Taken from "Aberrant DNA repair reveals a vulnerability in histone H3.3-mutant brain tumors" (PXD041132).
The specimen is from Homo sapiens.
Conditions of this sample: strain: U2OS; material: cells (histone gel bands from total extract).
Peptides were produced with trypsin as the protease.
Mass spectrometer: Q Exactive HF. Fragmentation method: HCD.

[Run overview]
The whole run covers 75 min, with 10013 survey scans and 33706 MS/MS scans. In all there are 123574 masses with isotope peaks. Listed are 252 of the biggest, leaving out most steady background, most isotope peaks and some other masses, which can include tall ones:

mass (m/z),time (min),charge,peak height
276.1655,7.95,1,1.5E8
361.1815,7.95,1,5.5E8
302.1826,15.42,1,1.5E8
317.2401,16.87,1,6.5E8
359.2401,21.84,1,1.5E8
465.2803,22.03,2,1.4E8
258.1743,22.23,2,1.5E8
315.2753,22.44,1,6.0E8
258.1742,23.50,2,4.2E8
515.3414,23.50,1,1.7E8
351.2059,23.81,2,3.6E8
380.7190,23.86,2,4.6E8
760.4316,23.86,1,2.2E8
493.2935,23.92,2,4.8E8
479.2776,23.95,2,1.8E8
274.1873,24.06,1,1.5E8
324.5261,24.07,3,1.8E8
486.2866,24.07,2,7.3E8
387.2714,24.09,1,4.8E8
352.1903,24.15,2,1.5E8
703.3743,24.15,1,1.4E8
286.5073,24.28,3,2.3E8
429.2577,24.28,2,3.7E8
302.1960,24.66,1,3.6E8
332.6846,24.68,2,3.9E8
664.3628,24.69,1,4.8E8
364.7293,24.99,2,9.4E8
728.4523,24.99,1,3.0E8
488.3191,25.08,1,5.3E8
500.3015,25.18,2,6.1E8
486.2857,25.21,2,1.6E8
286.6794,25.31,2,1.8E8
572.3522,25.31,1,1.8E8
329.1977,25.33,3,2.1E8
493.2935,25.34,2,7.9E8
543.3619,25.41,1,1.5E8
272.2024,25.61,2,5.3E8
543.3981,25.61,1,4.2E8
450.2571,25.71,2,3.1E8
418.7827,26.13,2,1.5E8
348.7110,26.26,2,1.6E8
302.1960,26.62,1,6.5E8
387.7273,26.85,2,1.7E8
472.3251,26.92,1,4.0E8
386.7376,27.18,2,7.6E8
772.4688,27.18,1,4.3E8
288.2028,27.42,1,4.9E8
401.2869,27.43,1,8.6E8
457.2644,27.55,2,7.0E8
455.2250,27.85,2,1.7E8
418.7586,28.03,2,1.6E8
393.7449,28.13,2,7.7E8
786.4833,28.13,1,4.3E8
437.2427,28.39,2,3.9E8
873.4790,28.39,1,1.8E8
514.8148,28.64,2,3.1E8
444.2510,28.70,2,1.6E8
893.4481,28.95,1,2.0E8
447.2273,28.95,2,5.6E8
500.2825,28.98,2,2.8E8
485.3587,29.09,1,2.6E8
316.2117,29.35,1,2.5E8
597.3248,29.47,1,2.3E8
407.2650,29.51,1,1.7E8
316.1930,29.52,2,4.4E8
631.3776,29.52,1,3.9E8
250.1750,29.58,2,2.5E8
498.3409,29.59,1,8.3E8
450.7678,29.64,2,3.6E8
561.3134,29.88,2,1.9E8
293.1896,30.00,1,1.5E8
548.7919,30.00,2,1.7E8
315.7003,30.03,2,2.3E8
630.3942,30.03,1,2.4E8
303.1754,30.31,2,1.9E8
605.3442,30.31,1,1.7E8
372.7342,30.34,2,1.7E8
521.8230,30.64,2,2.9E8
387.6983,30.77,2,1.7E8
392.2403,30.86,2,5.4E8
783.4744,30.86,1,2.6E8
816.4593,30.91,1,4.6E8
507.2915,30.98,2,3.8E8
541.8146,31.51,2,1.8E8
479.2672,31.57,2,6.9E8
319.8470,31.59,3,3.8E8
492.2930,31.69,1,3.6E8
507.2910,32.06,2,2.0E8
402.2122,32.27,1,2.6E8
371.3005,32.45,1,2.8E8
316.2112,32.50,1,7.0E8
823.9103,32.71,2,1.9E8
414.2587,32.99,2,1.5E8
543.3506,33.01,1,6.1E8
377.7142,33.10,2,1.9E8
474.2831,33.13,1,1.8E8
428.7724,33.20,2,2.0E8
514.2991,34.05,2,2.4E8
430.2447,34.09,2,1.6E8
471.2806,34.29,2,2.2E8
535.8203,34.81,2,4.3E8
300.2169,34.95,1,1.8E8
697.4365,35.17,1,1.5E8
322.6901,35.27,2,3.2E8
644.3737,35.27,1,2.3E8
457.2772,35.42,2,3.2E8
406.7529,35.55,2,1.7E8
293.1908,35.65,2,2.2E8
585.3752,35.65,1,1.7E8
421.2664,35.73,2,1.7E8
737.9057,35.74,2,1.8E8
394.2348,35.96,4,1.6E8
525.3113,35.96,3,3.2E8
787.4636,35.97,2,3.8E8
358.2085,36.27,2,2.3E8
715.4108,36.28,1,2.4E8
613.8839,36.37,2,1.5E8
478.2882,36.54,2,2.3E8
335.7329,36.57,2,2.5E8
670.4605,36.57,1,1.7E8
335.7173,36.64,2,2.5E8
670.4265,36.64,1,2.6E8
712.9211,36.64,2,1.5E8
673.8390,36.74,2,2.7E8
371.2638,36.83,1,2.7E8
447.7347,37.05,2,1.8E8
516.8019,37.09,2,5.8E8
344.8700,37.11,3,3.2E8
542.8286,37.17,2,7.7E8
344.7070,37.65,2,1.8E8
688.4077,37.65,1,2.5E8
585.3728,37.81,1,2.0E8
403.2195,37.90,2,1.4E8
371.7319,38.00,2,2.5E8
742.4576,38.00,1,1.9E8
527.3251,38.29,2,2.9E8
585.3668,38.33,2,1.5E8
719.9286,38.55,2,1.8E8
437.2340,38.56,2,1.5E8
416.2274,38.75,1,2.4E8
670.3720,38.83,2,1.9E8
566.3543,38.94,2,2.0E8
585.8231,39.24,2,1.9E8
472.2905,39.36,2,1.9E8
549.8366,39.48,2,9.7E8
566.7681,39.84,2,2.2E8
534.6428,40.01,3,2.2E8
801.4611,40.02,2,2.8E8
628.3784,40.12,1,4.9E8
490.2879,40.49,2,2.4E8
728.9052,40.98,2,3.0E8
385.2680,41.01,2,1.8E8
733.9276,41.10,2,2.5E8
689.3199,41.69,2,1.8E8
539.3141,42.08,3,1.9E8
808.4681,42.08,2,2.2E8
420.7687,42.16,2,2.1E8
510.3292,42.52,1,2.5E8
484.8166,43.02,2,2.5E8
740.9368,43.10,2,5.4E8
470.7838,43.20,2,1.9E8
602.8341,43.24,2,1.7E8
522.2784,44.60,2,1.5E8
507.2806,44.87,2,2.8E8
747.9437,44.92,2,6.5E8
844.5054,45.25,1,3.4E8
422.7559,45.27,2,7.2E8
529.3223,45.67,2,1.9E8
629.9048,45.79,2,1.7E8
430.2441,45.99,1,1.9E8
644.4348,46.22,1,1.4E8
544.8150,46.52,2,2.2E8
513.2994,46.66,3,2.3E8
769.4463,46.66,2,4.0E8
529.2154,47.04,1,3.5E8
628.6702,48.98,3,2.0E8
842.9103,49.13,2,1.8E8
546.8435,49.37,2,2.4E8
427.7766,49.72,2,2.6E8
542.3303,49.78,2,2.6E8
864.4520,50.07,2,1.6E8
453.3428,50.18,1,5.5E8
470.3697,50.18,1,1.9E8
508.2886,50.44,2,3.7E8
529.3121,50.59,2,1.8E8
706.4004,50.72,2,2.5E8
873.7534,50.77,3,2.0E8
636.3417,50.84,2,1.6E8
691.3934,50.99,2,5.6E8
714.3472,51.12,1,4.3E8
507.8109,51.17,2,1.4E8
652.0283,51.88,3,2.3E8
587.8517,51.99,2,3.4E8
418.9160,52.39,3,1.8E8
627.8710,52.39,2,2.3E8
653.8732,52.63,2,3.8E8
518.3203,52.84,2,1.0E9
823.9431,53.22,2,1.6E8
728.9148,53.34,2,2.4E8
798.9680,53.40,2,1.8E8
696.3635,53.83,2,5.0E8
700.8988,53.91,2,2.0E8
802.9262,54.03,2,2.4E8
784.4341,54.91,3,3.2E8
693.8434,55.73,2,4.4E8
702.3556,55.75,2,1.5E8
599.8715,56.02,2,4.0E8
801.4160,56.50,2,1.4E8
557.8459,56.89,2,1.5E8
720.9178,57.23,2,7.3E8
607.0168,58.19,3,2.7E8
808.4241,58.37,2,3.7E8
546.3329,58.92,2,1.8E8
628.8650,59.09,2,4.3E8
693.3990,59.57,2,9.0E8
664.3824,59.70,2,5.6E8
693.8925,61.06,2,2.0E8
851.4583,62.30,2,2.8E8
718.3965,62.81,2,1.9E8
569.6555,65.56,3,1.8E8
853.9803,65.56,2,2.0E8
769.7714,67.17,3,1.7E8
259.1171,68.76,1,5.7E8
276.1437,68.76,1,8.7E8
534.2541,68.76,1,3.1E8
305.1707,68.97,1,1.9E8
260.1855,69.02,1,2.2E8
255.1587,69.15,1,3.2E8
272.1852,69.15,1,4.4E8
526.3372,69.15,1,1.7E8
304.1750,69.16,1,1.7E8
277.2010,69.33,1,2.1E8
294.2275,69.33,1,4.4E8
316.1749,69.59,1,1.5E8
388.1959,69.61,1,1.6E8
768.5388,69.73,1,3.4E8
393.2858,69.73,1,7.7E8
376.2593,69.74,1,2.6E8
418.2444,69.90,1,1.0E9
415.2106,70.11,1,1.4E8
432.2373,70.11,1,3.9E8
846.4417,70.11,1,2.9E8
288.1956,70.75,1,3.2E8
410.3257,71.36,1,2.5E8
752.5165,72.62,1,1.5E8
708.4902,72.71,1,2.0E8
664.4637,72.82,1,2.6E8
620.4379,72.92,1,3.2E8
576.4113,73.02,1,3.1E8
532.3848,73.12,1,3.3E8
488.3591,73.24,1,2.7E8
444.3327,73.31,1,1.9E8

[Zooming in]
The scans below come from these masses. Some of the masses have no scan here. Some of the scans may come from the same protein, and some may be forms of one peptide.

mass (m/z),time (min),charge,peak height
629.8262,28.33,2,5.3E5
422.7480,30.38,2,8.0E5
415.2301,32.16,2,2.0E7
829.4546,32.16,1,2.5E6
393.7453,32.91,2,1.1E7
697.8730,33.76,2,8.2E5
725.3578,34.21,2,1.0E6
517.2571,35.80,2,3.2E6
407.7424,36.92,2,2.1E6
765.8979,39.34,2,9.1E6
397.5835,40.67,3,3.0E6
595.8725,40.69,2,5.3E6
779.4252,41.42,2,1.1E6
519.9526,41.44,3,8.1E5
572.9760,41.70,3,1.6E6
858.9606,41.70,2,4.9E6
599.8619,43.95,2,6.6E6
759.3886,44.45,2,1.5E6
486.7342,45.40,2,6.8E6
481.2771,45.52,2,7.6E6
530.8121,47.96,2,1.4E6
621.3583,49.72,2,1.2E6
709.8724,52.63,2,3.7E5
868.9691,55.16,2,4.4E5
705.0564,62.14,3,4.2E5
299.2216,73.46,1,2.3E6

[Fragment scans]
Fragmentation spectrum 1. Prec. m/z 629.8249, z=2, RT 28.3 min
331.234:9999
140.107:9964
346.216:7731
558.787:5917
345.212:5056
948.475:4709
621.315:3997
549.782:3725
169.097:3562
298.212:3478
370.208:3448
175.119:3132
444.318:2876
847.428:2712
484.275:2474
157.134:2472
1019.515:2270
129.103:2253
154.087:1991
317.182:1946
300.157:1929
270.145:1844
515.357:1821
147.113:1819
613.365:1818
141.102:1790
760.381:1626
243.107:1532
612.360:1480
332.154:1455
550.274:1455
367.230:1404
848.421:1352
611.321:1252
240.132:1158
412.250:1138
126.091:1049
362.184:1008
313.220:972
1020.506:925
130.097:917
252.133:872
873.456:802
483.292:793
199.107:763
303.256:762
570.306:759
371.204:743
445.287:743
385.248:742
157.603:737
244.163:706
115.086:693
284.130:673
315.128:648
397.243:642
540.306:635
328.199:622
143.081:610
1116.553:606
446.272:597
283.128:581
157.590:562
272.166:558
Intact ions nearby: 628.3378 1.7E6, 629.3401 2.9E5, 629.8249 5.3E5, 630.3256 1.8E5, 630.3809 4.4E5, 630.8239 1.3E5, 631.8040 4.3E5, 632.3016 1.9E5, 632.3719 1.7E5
Fragment annotation:
115.086: a2
143.081: b2
175.119: y1
240.132: b3
252.133: internal-PAT-H2O
270.145: internal-PAT
315.128: internal-EGQ
446.272: y3
549.782: y10-H2O++
550.274: y10-NH3++
558.787: y10++
621.315: precursor-NH3++
847.428: y7
948.475: y8
1019.515: y9
1116.553: y10
Top hit: AAPATSEGQSK(prop)R, 90%
Protein: Cyclin-dependent kinase 10 (CDK10, Q15131)

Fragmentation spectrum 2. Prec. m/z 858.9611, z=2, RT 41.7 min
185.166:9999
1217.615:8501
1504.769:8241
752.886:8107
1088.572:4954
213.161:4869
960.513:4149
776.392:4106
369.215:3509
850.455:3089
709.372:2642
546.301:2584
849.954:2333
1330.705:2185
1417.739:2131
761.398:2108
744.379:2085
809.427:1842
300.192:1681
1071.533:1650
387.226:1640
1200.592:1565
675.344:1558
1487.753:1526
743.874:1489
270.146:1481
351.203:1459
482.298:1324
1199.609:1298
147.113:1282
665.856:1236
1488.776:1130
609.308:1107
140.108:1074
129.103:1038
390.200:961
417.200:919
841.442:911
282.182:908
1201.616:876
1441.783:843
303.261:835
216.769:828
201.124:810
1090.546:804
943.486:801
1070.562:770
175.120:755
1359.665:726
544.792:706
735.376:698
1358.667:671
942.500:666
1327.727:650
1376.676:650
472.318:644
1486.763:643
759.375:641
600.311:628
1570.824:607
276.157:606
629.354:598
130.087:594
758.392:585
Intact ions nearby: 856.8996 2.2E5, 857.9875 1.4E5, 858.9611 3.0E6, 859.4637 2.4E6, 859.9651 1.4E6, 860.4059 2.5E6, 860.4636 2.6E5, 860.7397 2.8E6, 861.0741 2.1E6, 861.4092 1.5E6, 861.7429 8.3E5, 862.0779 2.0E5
Fragment annotation:
129.103: y1-H2O
130.087: y1-NH3
147.113: y1
185.166: a2
201.124: internal-IS
213.161: b2
276.157: y2
282.182: b3-H2O
300.192: b3
369.215: b4-H2O
387.226: b4
390.200: y3
417.200: internal-SSIE
482.298: b5-H2O
544.792: y8++
546.301: y4
600.311: y9-H2O++
609.308: y9++
629.354: b6
665.856: y10++
675.344: y5
709.372: y11++
743.874: y12-H2O++
744.379: y12-NH3++
752.886: y12++
758.392: y6-H2O
759.375: y6-NH3
776.392: y6
809.427: y13++
849.954: precursor-H2O++
850.455: precursor-NH3++
942.500: y7-H2O
943.486: y7-NH3
960.513: y7
1070.562: y8-H2O
1088.572: y8
1199.609: y9-H2O
1200.592: y9-NH3
1217.615: y9
1327.727: b11
1330.705: y10
1417.739: y11
1441.783: b12
1486.763: y12-H2O
1487.753: y12-NH3
1504.769: y12
1570.824: b13
Top hit: VISSIEQK(prop)TERNEK, 90%
Protein: 14-3-3 protein beta/alpha (YWHAB, P31946)

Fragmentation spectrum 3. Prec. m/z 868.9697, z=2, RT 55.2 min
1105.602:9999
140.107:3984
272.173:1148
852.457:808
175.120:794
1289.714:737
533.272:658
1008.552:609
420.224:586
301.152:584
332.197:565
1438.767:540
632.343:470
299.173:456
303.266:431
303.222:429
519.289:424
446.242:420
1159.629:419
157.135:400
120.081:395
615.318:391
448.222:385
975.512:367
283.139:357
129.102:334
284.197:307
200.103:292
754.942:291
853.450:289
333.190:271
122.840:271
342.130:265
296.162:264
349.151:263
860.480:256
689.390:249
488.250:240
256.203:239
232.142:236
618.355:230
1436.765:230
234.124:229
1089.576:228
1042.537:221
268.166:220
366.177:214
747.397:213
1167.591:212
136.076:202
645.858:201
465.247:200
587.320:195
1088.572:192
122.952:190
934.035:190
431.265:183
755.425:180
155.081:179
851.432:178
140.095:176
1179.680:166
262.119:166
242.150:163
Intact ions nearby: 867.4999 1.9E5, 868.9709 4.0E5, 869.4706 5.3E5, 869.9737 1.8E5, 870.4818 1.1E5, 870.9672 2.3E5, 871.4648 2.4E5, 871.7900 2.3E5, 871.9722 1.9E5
Fragment annotation:
120.081: imm F
136.076: imm Y
155.081: internal-PG
175.120: y1
232.142: y2
234.124: internal-NF-CO
262.119: internal-NF
283.139: b3-H2O
301.152: b3
332.197: internal-FK(prop)
333.190: y3
349.151: internal-SNF
420.224: a4
446.242: internal-NFK(prop)
448.222: b4
488.250: internal-PGVYA
519.289: y5
533.272: internal-SNFK(prop)
587.320: internal-PGVYAV
615.318: b5-NH3
618.355: y6
632.343: b5
689.390: y7
852.457: y8
1008.552: y10
1088.572: y11-NH3
1089.576: y11-NH3 13C
1105.602: y11
1289.714: y12
Top hit: VSNFK(prop)PGVYAVSVTGR, 90%
Protein: Transcription elongation factor SPT4 (SUPT4H1, P63272)

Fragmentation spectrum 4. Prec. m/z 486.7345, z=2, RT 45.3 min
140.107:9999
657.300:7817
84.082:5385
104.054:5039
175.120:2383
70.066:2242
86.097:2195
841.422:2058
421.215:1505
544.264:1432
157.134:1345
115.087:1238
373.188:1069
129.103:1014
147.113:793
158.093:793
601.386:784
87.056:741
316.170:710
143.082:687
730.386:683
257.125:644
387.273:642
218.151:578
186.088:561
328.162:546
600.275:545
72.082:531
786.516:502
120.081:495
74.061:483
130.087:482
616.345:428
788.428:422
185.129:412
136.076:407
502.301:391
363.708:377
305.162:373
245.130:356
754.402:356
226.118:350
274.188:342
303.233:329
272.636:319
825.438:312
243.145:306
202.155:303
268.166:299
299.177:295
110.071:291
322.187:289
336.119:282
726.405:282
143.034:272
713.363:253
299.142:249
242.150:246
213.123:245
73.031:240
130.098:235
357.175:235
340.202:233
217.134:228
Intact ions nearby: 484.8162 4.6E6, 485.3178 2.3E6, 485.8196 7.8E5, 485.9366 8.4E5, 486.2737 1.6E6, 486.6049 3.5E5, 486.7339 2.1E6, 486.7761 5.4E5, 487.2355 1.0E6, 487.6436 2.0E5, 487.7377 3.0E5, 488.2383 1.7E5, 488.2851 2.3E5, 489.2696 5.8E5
Fragment annotation:
104.054: imm M
120.081: imm F
136.076: imm Y
158.093: y1-NH3
175.120: y1
299.142: b2-NH3
305.162: y2-NH3
316.170: b2
322.187: y2
336.119: internal-GDY
357.175: internal-K(prop)GD
373.188: b3
421.215: y6++
600.275: y4
657.300: y5
841.422: y6
Top hit: MK(prop)GDYFR, 90%
Protein: 14-3-3 protein beta/alpha (YWHAB, P31946) (or a close relative)

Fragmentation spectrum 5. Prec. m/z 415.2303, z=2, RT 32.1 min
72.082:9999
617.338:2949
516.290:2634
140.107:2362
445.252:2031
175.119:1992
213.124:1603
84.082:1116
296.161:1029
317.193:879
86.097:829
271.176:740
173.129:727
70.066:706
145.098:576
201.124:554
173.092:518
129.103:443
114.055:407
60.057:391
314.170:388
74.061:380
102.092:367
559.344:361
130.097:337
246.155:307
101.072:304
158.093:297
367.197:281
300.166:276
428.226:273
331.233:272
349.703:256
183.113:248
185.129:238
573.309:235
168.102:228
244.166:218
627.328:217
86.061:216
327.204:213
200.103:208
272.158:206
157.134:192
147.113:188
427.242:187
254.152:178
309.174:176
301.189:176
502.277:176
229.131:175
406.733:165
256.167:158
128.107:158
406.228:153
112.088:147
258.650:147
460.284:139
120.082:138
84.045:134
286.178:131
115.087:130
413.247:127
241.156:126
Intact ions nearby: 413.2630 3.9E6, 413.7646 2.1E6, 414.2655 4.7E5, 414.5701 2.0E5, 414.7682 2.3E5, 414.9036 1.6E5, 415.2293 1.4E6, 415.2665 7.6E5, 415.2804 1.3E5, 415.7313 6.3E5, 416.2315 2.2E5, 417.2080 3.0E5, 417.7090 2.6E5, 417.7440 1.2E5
Fragment annotation:
72.082: imm V
74.061: imm T
84.045: imm Q-NH3
86.061: a1
101.072: imm Q
112.088: imm R-NH3
114.055: b1
145.098: internal-TA-CO
158.093: y1-NH3
173.092: internal-TA
173.129: internal-VT-CO
175.119: y1
183.113: internal-VT-H2O
185.129: a2
200.103: internal-AQ
201.124: internal-VT
213.124: b2
229.131: y2-NH3
246.155: y2
258.650: y5++
286.178: a3
296.161: b3-H2O
300.166: y3-NH3
309.174: y6++
314.170: b3
317.193: y3
349.703: y7-H2O++
367.197: b4-H2O
406.228: precursor-H2O++
427.242: y4-H2O
428.226: y4-NH3
445.252: y4
516.290: y5
617.338: y6
Top hit: (ac)-AVTAQAAR, 99%
Protein: Phosphomannomutase 1 (PMM1, Q92871)

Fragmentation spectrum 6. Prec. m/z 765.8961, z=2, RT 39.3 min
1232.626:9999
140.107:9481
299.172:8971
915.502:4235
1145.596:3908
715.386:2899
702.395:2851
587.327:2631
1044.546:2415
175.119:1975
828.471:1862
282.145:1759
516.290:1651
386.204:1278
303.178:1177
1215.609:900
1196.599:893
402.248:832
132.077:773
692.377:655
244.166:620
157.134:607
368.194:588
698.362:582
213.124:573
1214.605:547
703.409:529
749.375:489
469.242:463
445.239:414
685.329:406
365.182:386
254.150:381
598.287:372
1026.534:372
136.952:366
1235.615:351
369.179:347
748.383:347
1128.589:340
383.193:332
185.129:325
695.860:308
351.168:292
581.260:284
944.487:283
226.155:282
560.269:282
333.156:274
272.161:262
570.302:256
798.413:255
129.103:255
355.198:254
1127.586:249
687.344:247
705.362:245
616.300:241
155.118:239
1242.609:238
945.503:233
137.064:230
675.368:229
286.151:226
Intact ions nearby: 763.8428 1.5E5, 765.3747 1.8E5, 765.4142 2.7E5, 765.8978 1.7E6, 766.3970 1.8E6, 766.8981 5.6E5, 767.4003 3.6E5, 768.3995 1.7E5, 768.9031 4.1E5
Fragment annotation:
175.119: y1
244.166: internal-K(prop)S-CO
254.150: internal-K(prop)S-H2O
272.161: internal-K(prop)S
282.145: b2-NH3
286.151: y2-NH3
299.172: b2
303.178: y2
368.194: b3-H2O
369.179: b3-NH3
386.204: b3
402.248: y3
469.242: b4-H2O
516.290: y4
570.302: y5-NH3
587.327: y5
598.287: b5-H2O
616.300: b5
698.362: y6-NH3
715.386: y6
828.471: y7
915.502: y8
1026.534: y9-H2O
1044.546: y9
1127.586: y10-H2O
1128.589: y10-H2O 13C
1145.596: y10
1214.605: y11-H2O
1215.609: y11-NH3
1232.626: y11
Top hit: NK(prop)STESLQANVQR, 90%
Protein: Large ribosomal subunit protein eL13 (RPL13, P26373)

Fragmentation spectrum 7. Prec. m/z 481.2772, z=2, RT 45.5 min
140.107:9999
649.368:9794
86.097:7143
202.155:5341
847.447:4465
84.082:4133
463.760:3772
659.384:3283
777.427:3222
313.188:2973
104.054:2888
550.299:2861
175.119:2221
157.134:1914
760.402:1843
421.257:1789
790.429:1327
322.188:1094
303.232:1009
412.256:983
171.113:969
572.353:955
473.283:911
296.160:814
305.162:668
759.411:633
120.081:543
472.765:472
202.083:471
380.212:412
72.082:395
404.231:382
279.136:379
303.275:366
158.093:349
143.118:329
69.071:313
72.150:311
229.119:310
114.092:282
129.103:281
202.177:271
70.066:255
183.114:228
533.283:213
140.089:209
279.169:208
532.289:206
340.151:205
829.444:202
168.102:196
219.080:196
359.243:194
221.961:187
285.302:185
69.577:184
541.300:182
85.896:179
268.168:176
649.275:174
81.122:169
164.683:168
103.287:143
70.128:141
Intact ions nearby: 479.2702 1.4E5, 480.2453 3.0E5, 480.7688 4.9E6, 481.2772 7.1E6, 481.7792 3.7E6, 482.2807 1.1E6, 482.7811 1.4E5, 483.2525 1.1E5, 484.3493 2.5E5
Fragment annotation:
72.082: imm V
120.081: imm F
157.134: a1
158.093: y1-NH3
175.119: y1
296.160: b2-NH3
305.162: y2-NH3
313.188: b2
322.188: y2
380.212: y6-H2O++
404.231: y3-NH3
412.256: b3
421.257: y3
472.765: precursor-NH3++
532.289: y4-H2O
541.300: b4
550.299: y4
649.368: y5
759.411: y6-H2O
760.402: y6-NH3
777.427: y6
Top hit: K(prop)QVEVFR, 85%
Protein: Proteasome activator complex subunit 2 (PSME2, Q9UL46)

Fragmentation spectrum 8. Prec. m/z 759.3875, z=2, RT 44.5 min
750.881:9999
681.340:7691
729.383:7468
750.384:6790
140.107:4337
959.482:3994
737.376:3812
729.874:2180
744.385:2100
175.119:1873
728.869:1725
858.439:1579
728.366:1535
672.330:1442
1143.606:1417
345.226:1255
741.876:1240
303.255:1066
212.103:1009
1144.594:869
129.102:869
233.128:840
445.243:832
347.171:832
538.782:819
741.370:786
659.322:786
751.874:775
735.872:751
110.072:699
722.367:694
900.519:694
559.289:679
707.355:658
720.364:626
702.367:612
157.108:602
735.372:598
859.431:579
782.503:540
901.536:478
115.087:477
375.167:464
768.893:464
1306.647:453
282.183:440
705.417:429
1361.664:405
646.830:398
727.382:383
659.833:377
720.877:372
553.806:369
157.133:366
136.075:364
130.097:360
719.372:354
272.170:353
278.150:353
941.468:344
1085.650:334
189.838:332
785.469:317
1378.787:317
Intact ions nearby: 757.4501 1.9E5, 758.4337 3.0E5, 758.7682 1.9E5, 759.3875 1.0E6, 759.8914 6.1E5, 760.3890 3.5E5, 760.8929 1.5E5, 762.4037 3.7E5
Fragment annotation:
136.075: imm Y
157.108: y1-H2O
175.119: y1
212.103: b3
345.226: y3
347.171: a4
375.167: b4
445.243: internal-PYK(prop)
559.289: b5
672.330: b13++
702.367: y12++
722.367: y13-NH3++
729.383: y7
750.384: precursor-H2O++
750.881: precursor-NH3++
858.439: y8
941.468: y9-H2O
959.482: y9
1143.606: y10
Top hit: GGPYK(prop)TEPATDLGR, 90%
Protein: Lanosterol synthase (LSS, P48449)

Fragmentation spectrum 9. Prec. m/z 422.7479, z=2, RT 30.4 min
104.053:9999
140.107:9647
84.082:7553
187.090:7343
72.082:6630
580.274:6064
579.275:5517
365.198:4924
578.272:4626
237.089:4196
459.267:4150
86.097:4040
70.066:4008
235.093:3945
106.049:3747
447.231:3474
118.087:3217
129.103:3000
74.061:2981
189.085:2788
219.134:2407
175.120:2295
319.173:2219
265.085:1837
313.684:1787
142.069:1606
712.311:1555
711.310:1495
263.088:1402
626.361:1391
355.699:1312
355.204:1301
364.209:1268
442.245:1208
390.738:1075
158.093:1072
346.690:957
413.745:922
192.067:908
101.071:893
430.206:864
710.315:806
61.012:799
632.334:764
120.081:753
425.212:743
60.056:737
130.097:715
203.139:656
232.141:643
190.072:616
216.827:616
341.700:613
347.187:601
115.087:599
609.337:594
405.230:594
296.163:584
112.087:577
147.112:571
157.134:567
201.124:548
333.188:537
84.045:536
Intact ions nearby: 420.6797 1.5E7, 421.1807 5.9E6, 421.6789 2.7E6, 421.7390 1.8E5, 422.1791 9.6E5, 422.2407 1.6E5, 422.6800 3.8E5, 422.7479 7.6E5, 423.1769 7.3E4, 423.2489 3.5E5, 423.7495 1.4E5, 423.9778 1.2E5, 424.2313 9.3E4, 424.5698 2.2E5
Fragment annotation:
72.082: imm V
74.061: imm T
84.045: imm Q-NH3
84.082: imm K-NH3
101.071: imm Q
118.087: y1
201.124: y2-H2O
219.134: y2
313.684: b5++
355.204: b6-H2O++
355.699: b6-NH3++
364.209: b6++
413.745: precursor-H2O++
425.212: b4-NH3
442.245: b4
609.337: b5-NH3
626.361: b5
Top hit: KGQQK(prop)TV, 30%
Protein: Histone H2A.Z (H2AZ1, P0C0S5), if the peptide is right

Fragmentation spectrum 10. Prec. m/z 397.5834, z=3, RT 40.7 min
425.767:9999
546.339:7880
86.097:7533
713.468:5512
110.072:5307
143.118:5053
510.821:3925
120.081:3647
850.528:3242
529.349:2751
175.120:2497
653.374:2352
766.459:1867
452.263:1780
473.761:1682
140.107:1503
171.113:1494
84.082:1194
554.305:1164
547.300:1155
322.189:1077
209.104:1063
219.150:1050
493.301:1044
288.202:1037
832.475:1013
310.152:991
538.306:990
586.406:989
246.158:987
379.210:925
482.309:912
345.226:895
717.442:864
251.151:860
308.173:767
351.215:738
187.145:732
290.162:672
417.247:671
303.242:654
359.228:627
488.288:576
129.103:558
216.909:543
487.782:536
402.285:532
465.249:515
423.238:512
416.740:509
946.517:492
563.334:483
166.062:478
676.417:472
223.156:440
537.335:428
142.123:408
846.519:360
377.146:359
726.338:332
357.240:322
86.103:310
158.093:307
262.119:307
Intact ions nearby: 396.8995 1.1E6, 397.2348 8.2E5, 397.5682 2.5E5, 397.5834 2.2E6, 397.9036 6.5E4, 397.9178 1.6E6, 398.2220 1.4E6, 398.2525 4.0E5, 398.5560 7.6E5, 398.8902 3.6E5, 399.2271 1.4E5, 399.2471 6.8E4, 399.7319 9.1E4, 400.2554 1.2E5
Fragment annotation:
86.097: imm L/I
110.072: imm H
143.118: a2
158.093: y1-NH3
171.113: b2
175.120: y1
223.156: internal-IH-CO
246.158: y2
251.151: internal-IH
308.173: internal-GIH
322.189: internal-HK(prop)
345.226: y3
357.240: y5++
379.210: internal-AGIH
425.767: y6++
482.309: y7++
510.821: y8++
529.349: y4
546.339: y9++
713.468: y5
846.519: b7
850.528: y6
Top hit: VAGIHK(prop)K(prop)VAR, 90%
Protein: Large ribosomal subunit protein eL13 (RPL13, P26373)

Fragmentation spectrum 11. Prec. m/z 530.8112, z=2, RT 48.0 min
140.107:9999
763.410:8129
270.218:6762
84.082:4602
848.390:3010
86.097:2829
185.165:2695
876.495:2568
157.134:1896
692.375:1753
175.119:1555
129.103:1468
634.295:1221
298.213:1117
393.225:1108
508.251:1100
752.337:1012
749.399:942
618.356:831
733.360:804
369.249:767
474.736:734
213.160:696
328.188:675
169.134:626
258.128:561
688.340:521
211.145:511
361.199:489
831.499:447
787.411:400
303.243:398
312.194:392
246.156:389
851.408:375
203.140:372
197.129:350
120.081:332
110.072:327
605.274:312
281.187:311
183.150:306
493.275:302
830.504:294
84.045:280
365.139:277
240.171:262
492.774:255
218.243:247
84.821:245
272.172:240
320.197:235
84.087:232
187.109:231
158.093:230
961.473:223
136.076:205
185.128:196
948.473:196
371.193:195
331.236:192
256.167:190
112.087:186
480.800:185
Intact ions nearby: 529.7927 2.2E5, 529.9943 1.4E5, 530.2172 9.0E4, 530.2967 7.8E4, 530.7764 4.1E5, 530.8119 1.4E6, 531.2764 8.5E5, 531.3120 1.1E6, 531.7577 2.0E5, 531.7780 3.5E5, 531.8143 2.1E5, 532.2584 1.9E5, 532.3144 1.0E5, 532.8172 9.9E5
Fragment annotation:
86.097: imm L/I
112.087: imm R-NH3
120.081: imm F
157.134: a1
158.093: y1-NH3
175.119: y1
185.128: internal-LA
246.156: y2
256.167: internal-AK(prop)
270.218: a2
281.187: b2-NH3
298.213: b2
369.249: b3
371.193: internal-AK(prop)D
393.225: y3
508.251: y4
692.375: y5
763.410: y6
876.495: y7
Top hit: K(prop)LAK(prop)DFAR, 80%; else (prop)-KLAK(prop)DFAR, 10%
These differ only in where the modification sits.
Protein: Coiled-coil domain-containing protein 86 (CCDC86, Q9H6F5)

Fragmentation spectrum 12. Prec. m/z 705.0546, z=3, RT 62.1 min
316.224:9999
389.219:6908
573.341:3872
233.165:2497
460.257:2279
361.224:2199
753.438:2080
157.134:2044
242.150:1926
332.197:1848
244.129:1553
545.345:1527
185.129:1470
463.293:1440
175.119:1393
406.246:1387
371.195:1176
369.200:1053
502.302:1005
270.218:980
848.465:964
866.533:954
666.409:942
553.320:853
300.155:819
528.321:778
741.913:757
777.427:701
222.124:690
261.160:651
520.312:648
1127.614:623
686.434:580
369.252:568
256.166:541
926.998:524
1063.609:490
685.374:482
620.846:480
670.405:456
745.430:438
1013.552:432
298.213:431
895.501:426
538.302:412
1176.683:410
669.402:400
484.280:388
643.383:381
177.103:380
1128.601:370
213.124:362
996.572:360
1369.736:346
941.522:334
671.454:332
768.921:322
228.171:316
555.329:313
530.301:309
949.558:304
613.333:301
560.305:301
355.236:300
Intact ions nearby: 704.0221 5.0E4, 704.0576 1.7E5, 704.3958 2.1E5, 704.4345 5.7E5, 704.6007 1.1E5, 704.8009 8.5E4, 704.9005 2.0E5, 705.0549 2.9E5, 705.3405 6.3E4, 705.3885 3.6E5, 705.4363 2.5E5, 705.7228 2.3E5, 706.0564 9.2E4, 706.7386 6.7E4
Fragment annotation:
175.119: y1
233.165: a2
261.160: b2
355.236: internal-LK(prop)G
369.200: y3
369.252: internal-K(prop)AL
371.195: internal-DK(prop)A
484.280: internal-LDK(prop)A
553.320: y4
560.305: b4
613.333: b5-H2O
620.846: y10++
666.409: y5
685.374: y11++
741.913: y12++
745.430: y13-CH4SO++
753.438: y6
768.921: y13-NH3++
777.427: y13++
866.533: y7
926.998: y15++
949.558: y8-CH4SO
1013.552: y8
1063.609: y9-CH4SO
1127.614: y9
1176.683: y10-CH4SO
1369.736: y11
Top hit: FLDK(prop)ALELNM(ox)LSLK(prop)GHR, 90%
Protein: Phosphoserine aminotransferase (PSAT1, Q9Y617)

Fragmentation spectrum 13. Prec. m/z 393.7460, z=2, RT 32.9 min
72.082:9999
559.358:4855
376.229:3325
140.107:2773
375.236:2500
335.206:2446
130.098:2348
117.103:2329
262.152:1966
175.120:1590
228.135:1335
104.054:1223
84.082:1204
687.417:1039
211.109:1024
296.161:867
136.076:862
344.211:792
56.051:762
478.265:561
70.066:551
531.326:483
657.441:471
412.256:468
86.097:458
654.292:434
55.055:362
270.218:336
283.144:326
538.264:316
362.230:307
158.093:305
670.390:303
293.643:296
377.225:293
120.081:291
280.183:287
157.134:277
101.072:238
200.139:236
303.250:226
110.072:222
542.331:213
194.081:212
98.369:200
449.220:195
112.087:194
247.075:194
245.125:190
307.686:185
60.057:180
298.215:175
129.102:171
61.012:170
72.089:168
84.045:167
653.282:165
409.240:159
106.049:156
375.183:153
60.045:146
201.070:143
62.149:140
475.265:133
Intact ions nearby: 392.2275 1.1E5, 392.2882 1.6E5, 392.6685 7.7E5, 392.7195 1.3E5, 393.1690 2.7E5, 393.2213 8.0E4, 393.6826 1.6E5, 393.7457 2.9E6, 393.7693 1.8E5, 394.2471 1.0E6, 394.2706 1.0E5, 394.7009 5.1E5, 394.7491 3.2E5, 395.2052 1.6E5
Fragment annotation:
72.082: imm V
112.087: imm R-NH3
158.093: y1-NH3
175.120: y1
200.139: a3
228.135: b3
280.183: y4++
335.206: y6-H2O++
344.211: y6++
375.236: y3
412.256: b4
542.331: y4-NH3
559.358: y4
670.390: y6-NH3
687.417: y6
Top hit: VAGK(prop)VTR, 80%
Protein: Kinesin-like protein KIF21A (KIF21A, Q7Z4S6), if the peptide is right

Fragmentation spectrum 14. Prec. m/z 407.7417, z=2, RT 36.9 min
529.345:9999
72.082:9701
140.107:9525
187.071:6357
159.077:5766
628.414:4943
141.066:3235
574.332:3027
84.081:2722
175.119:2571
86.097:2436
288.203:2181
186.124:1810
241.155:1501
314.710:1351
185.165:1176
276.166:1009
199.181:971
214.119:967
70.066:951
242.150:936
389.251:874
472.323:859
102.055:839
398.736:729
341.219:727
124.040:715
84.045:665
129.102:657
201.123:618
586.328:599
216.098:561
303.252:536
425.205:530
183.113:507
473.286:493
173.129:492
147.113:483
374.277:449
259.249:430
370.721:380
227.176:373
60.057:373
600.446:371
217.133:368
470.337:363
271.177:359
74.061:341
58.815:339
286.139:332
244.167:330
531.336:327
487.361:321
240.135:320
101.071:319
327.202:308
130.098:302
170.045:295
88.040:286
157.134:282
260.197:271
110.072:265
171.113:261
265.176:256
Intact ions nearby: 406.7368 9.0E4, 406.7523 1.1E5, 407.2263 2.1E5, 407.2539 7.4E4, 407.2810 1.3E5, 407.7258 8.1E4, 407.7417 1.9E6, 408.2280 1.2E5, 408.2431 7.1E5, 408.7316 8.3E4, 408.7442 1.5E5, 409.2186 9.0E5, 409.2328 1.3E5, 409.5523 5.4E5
Fragment annotation:
72.082: imm V
84.045: imm E-H2O
86.097: imm L/I
102.055: imm E
159.077: a2
175.119: y1
187.071: b2
242.150: internal-GK(prop)
265.176: y4++
271.177: y2-NH3
286.139: b3
288.203: y2
314.710: y5++
341.219: internal-VGK(prop)
370.721: y6-NH3++
398.736: precursor-H2O++
472.323: y3
529.345: y4
628.414: y5
Top hit: GEVGK(prop)LR, 90%
Protein: General transcription factor IIF subunit 2 (GTF2F2, P13984)

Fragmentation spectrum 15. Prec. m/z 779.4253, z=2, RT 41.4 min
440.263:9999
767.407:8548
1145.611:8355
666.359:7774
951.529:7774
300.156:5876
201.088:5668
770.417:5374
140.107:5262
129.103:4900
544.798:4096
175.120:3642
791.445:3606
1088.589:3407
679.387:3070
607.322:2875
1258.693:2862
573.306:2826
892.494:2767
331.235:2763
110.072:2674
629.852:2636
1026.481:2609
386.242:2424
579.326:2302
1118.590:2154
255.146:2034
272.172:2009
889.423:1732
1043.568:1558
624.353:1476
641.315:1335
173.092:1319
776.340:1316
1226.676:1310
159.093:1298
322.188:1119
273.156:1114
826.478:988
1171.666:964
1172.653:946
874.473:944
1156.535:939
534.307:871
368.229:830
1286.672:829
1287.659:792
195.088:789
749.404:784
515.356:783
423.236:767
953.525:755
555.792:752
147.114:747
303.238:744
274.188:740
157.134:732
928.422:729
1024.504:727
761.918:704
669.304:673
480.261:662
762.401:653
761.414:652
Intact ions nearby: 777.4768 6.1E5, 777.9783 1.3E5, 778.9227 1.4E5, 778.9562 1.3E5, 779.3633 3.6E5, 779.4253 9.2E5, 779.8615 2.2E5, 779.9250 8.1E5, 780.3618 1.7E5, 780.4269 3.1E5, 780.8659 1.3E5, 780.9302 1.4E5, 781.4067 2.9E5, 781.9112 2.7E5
Fragment annotation:
110.072: imm H
173.092: a2
175.120: y1
195.088: internal-GH
201.088: b2
255.146: y2-NH3
272.172: y2
300.156: b3
322.188: internal-HK(prop)
423.236: y4-NH3
440.263: y4
480.261: internal-GHK(prop)T
544.798: y9++
573.306: y10++
579.326: a6
607.322: b6
629.852: y11++
666.359: y6
679.387: y12++
749.404: y7-H2O
767.407: y7
770.417: precursor-H2O++
791.445: b7
892.494: b8
951.529: y8
1088.589: y9
1118.590: b10
1145.611: y10
1258.693: y11
1286.672: b12
Top hit: AEVLGHK(prop)TPEPAPR, 90%
Protein: Septin-9 (SEPTIN9, Q9UHD8)

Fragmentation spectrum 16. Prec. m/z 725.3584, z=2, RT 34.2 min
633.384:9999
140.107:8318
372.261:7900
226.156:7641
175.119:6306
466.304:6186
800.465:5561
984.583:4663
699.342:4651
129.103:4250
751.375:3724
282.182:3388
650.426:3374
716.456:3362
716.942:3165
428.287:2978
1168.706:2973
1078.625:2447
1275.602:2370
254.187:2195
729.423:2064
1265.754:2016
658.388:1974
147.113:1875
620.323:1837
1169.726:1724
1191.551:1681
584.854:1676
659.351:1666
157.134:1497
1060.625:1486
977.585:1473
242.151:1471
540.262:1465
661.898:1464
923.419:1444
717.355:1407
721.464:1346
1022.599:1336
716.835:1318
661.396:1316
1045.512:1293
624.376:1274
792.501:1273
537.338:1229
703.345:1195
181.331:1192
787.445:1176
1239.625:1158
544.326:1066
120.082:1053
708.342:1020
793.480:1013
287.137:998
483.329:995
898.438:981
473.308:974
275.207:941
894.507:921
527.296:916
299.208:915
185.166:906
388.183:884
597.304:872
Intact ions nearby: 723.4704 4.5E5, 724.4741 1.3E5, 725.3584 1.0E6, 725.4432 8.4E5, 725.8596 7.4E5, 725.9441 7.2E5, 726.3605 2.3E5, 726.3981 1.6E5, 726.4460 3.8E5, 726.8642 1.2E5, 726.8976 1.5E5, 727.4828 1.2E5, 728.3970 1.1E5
Fragment annotation:
120.082: imm F
175.119: y1
242.151: b2
287.137: y2-NH3
388.183: y3-NH3
527.296: b4
540.262: y9++
699.342: b6
751.375: y6
898.438: b8
923.419: y8
1045.512: b9
1191.551: y10-NH3
1275.602: b11
Top hit: IQERGDQAFTER, 99%
Protein: MAP kinase-activated protein kinase 3 (MAPKAPK3, Q16644)

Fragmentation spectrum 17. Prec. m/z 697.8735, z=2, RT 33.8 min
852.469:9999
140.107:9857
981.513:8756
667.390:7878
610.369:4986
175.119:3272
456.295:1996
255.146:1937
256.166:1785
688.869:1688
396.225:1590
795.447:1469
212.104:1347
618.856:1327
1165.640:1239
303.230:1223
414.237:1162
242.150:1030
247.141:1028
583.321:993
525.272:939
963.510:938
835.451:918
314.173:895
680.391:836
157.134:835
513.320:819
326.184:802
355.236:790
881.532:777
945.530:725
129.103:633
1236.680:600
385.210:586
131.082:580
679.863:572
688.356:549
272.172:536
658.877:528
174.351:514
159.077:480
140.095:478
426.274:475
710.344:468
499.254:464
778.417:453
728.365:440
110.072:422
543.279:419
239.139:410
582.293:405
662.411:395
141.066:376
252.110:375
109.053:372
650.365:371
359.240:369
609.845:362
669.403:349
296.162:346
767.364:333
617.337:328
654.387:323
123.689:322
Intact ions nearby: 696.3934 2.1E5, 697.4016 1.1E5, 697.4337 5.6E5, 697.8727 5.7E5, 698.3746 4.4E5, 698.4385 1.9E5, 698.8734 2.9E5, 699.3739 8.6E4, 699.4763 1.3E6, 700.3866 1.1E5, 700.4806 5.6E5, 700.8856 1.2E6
Fragment annotation:
131.082: a2
141.066: b2-H2O
159.077: b2
175.119: y1
212.104: b3-H2O
256.166: internal-AK(prop)
296.162: internal-K(prop)E-H2O
314.173: internal-K(prop)E
359.240: y2
385.210: internal-AK(prop)E
396.225: b4-H2O
414.237: b4
456.295: y3
499.254: internal-K(prop)EGQ
513.320: y4
525.272: b5-H2O
543.279: b5
582.293: b6-H2O
583.321: y10++
610.369: y5
650.365: y6-NH3
667.390: y6
688.869: precursor-H2O++
710.344: b7-H2O
728.365: b7
767.364: b8-H2O
778.417: y7-NH3
795.447: y7
835.451: y8-NH3
852.469: y8
963.510: y9-H2O
981.513: y9
1165.640: y10
1236.680: y11
Top hit: GTAK(prop)EGQGPGPK(prop)R, 90%
Protein: Procollagen C-endopeptidase enhancer 1 (PCOLCE, Q15113)

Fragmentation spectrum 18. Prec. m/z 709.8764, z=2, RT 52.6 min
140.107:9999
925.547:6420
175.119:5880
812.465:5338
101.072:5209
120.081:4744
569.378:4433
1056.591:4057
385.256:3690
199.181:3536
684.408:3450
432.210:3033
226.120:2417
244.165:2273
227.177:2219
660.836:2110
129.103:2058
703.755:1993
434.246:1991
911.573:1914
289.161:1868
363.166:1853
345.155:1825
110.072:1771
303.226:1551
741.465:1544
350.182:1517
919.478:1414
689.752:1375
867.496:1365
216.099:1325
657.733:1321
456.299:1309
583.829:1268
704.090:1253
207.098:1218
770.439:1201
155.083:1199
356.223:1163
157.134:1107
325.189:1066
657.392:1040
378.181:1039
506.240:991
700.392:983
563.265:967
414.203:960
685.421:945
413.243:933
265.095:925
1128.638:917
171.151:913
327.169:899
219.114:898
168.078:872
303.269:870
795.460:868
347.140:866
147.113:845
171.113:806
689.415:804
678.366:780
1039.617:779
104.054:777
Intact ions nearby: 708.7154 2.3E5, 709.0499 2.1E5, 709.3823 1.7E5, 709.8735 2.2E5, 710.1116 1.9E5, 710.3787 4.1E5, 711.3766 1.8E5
Fragment annotation:
101.072: imm Q
104.054: imm M
120.081: imm F
175.119: y1
345.155: b3-H2O
347.140: internal-SQM
363.166: b3
385.256: y3
569.378: y4
684.408: y5
812.465: y6
925.547: y7
1056.591: y8
Top hit: FSQMLQDK(prop)PLR, 90%
Protein: Coiled-coil domain-containing protein 86 (CCDC86, Q9H6F5)

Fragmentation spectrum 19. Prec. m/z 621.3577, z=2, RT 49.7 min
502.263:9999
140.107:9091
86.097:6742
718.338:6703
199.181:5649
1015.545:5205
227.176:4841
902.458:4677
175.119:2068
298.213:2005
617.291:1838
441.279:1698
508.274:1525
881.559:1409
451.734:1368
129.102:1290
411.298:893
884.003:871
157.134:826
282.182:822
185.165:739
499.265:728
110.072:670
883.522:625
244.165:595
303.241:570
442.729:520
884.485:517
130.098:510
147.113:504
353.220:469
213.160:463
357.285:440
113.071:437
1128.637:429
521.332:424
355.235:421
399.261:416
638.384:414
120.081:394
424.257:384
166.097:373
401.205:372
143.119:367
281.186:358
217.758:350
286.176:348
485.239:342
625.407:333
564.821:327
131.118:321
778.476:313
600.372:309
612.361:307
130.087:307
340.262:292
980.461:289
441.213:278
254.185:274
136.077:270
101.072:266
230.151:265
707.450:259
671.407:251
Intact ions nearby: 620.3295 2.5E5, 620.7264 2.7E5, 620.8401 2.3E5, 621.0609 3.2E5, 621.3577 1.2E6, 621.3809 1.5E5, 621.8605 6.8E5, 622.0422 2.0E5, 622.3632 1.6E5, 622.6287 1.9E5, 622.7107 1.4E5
Fragment annotation:
86.097: imm L/I
175.119: y1
199.181: a2
227.176: b2
286.176: internal-K(prop)T
298.213: internal-LK(prop)
340.262: b3
399.261: internal-LK(prop)T
401.205: internal-K(prop)TD
411.298: internal-LLK(prop)
442.729: y7-H2O++
451.734: y7++
485.239: y4-NH3
502.263: y4
508.274: y8++
564.821: y9++
612.361: precursor-H2O++
617.291: y5
718.338: y6
902.458: y7
1015.545: y8
1128.637: y9
Top hit: LLLK(prop)TDPTER, 90%
Protein: MAP kinase-activated protein kinase 3 (MAPKAPK3, Q16644)

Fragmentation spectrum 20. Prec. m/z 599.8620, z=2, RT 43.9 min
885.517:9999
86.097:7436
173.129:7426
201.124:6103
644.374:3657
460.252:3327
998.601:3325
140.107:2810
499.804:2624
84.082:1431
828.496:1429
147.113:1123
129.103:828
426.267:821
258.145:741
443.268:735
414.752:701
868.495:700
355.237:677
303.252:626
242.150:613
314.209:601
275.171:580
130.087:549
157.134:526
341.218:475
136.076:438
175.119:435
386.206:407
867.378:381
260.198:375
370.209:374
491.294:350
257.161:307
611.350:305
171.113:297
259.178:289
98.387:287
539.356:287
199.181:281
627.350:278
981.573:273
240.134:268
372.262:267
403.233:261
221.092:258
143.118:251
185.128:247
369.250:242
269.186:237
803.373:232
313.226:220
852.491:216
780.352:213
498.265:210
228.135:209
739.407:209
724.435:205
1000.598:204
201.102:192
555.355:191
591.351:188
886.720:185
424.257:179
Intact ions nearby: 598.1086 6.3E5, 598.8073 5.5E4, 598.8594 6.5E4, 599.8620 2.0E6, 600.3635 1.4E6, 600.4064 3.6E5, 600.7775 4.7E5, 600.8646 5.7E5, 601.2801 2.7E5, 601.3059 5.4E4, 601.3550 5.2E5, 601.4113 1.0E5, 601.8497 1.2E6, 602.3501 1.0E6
Fragment annotation:
84.082: imm K-NH3
86.097: imm L/I
129.103: y1-H2O
130.087: y1-NH3
143.118: internal-IG-CO
147.113: y1
171.113: internal-IG
173.129: a2
201.124: b2
242.150: internal-GK(prop)
257.161: y2-H2O
258.145: y2-NH3
275.171: y2
314.209: b3
355.237: internal-IGK(prop)
369.250: internal-K(prop)K(prop)
370.209: internal-K(prop)GQ
386.206: y3-NH3
403.233: y3
414.752: y6++
460.252: y4
491.294: y8-NH3++
498.265: internal-K(prop)GQQ
499.804: y8++
539.356: internal-IGK(prop)K(prop)
555.355: b5
591.351: precursor-NH3++
627.350: y5-NH3
644.374: y5
828.496: y6
868.495: y7-NH3
885.517: y7
981.573: y8-NH3
998.601: y8
Top hit: SLIGK(prop)K(prop)GQQK, 90%
Protein: Histone H2A.Z (H2AZ1, P0C0S5) (or a close relative)

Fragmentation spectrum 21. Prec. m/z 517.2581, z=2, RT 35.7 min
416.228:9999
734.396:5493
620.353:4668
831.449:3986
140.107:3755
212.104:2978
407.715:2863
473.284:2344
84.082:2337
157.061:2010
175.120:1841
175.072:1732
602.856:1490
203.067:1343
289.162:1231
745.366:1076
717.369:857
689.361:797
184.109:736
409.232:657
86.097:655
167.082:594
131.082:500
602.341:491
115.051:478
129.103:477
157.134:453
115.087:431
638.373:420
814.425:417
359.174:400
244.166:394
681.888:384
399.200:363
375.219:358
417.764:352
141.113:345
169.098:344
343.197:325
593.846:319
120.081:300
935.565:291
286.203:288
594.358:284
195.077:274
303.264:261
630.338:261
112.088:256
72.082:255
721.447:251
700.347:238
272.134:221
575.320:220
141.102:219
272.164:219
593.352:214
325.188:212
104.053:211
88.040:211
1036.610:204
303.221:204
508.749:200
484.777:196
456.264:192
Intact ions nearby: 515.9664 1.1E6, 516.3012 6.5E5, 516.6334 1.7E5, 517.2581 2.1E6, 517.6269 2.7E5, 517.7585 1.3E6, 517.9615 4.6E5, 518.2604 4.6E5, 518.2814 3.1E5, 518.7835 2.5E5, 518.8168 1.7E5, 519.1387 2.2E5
Fragment annotation:
88.040: imm D
112.088: imm R-NH3
120.081: imm F
175.072: a2
175.120: y1
184.109: internal-PN-CO
203.067: b2
212.104: internal-PN
272.134: y2-NH3
289.162: y2
359.174: internal-PNF
407.715: y6-NH3++
416.228: y6++
473.284: y3
508.749: precursor-NH3++
602.341: y4-H2O
620.353: y4
717.369: y5-NH3
734.396: y5
814.425: y6-NH3
831.449: y6
Top hit: SDPNFK(prop)NR, 90%
Protein: Mitochondrial import receptor subunit TOM20 homolog (TOMM20, Q15388)

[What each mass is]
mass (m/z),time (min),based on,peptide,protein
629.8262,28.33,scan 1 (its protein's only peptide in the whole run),AAPATSEGQSK(prop)R,CDK10 (rests on one peptide)
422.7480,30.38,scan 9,KGQQK(prop)TV (only a guess),"H2AZ1, if the peptide is right"
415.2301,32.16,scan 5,(ac)-AVTAQAAR,PMM1
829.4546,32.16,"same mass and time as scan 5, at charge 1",(ac)-AVTAQAAR,PMM1
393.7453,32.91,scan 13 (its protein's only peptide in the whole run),VAGK(prop)VTR (uncertain),"KIF21A, if the peptide is right (rests on one peptide)"
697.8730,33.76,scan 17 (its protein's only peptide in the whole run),GTAK(prop)EGQGPGPK(prop)R,PCOLCE (rests on one peptide)
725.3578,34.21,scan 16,IQERGDQAFTER,MAPKAPK3
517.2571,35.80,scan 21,SDPNFK(prop)NR,TOMM20
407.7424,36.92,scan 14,GEVGK(prop)LR,GTF2F2
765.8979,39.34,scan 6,NK(prop)STESLQANVQR,RPL13
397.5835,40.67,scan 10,VAGIHK(prop)K(prop)VAR,RPL13
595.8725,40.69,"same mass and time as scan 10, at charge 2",VAGIHK(prop)K(prop)VAR,RPL13
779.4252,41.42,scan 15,AEVLGHK(prop)TPEPAPR,SEPTIN9
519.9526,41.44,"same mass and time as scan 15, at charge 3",AEVLGHK(prop)TPEPAPR,SEPTIN9
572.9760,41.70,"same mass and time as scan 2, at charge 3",VISSIEQK(prop)TERNEK,YWHAB
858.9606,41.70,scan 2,VISSIEQK(prop)TERNEK,YWHAB
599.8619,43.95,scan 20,SLIGK(prop)K(prop)GQQK,H2AZ1 (or a close relative)
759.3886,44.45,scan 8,GGPYK(prop)TEPATDLGR,LSS
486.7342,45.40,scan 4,MK(prop)GDYFR,YWHAB (or a close relative)
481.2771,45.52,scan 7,K(prop)QVEVFR,PSME2
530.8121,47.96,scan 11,K(prop)LAK(prop)DFAR (site uncertain),CCDC86
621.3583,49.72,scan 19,LLLK(prop)TDPTER,MAPKAPK3
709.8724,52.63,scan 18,FSQMLQDK(prop)PLR,CCDC86
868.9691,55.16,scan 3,VSNFK(prop)PGVYAVSVTGR,SUPT4H1
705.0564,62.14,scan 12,FLDK(prop)ALELNM(ox)LSLK(prop)GHR,PSAT1
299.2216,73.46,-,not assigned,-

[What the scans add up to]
- Scans 2 and 4: 2 peptides of 14-3-3 protein beta/alpha (YWHAB, P31946). These scans cover residues 63-76 and 123-129 of its 246 residues. 1 of the peptides could also come from a close relative.
- Scans 6 and 10: 2 peptides of Large ribosomal subunit protein eL13 (RPL13, P26373). These scans cover residues 83-92 and 104-116 of its 211 residues.
- Scans 11 and 18: 2 peptides of Coiled-coil domain-containing protein 86 (CCDC86, Q9H6F5). These scans cover residues 254-264 and 278-285 of its 360 residues.
- Scans 16 and 19: 2 peptides of MAP kinase-activated protein kinase 3 (MAPKAPK3, Q16644). These scans cover residues 130-141 and 283-292 of its 382 residues.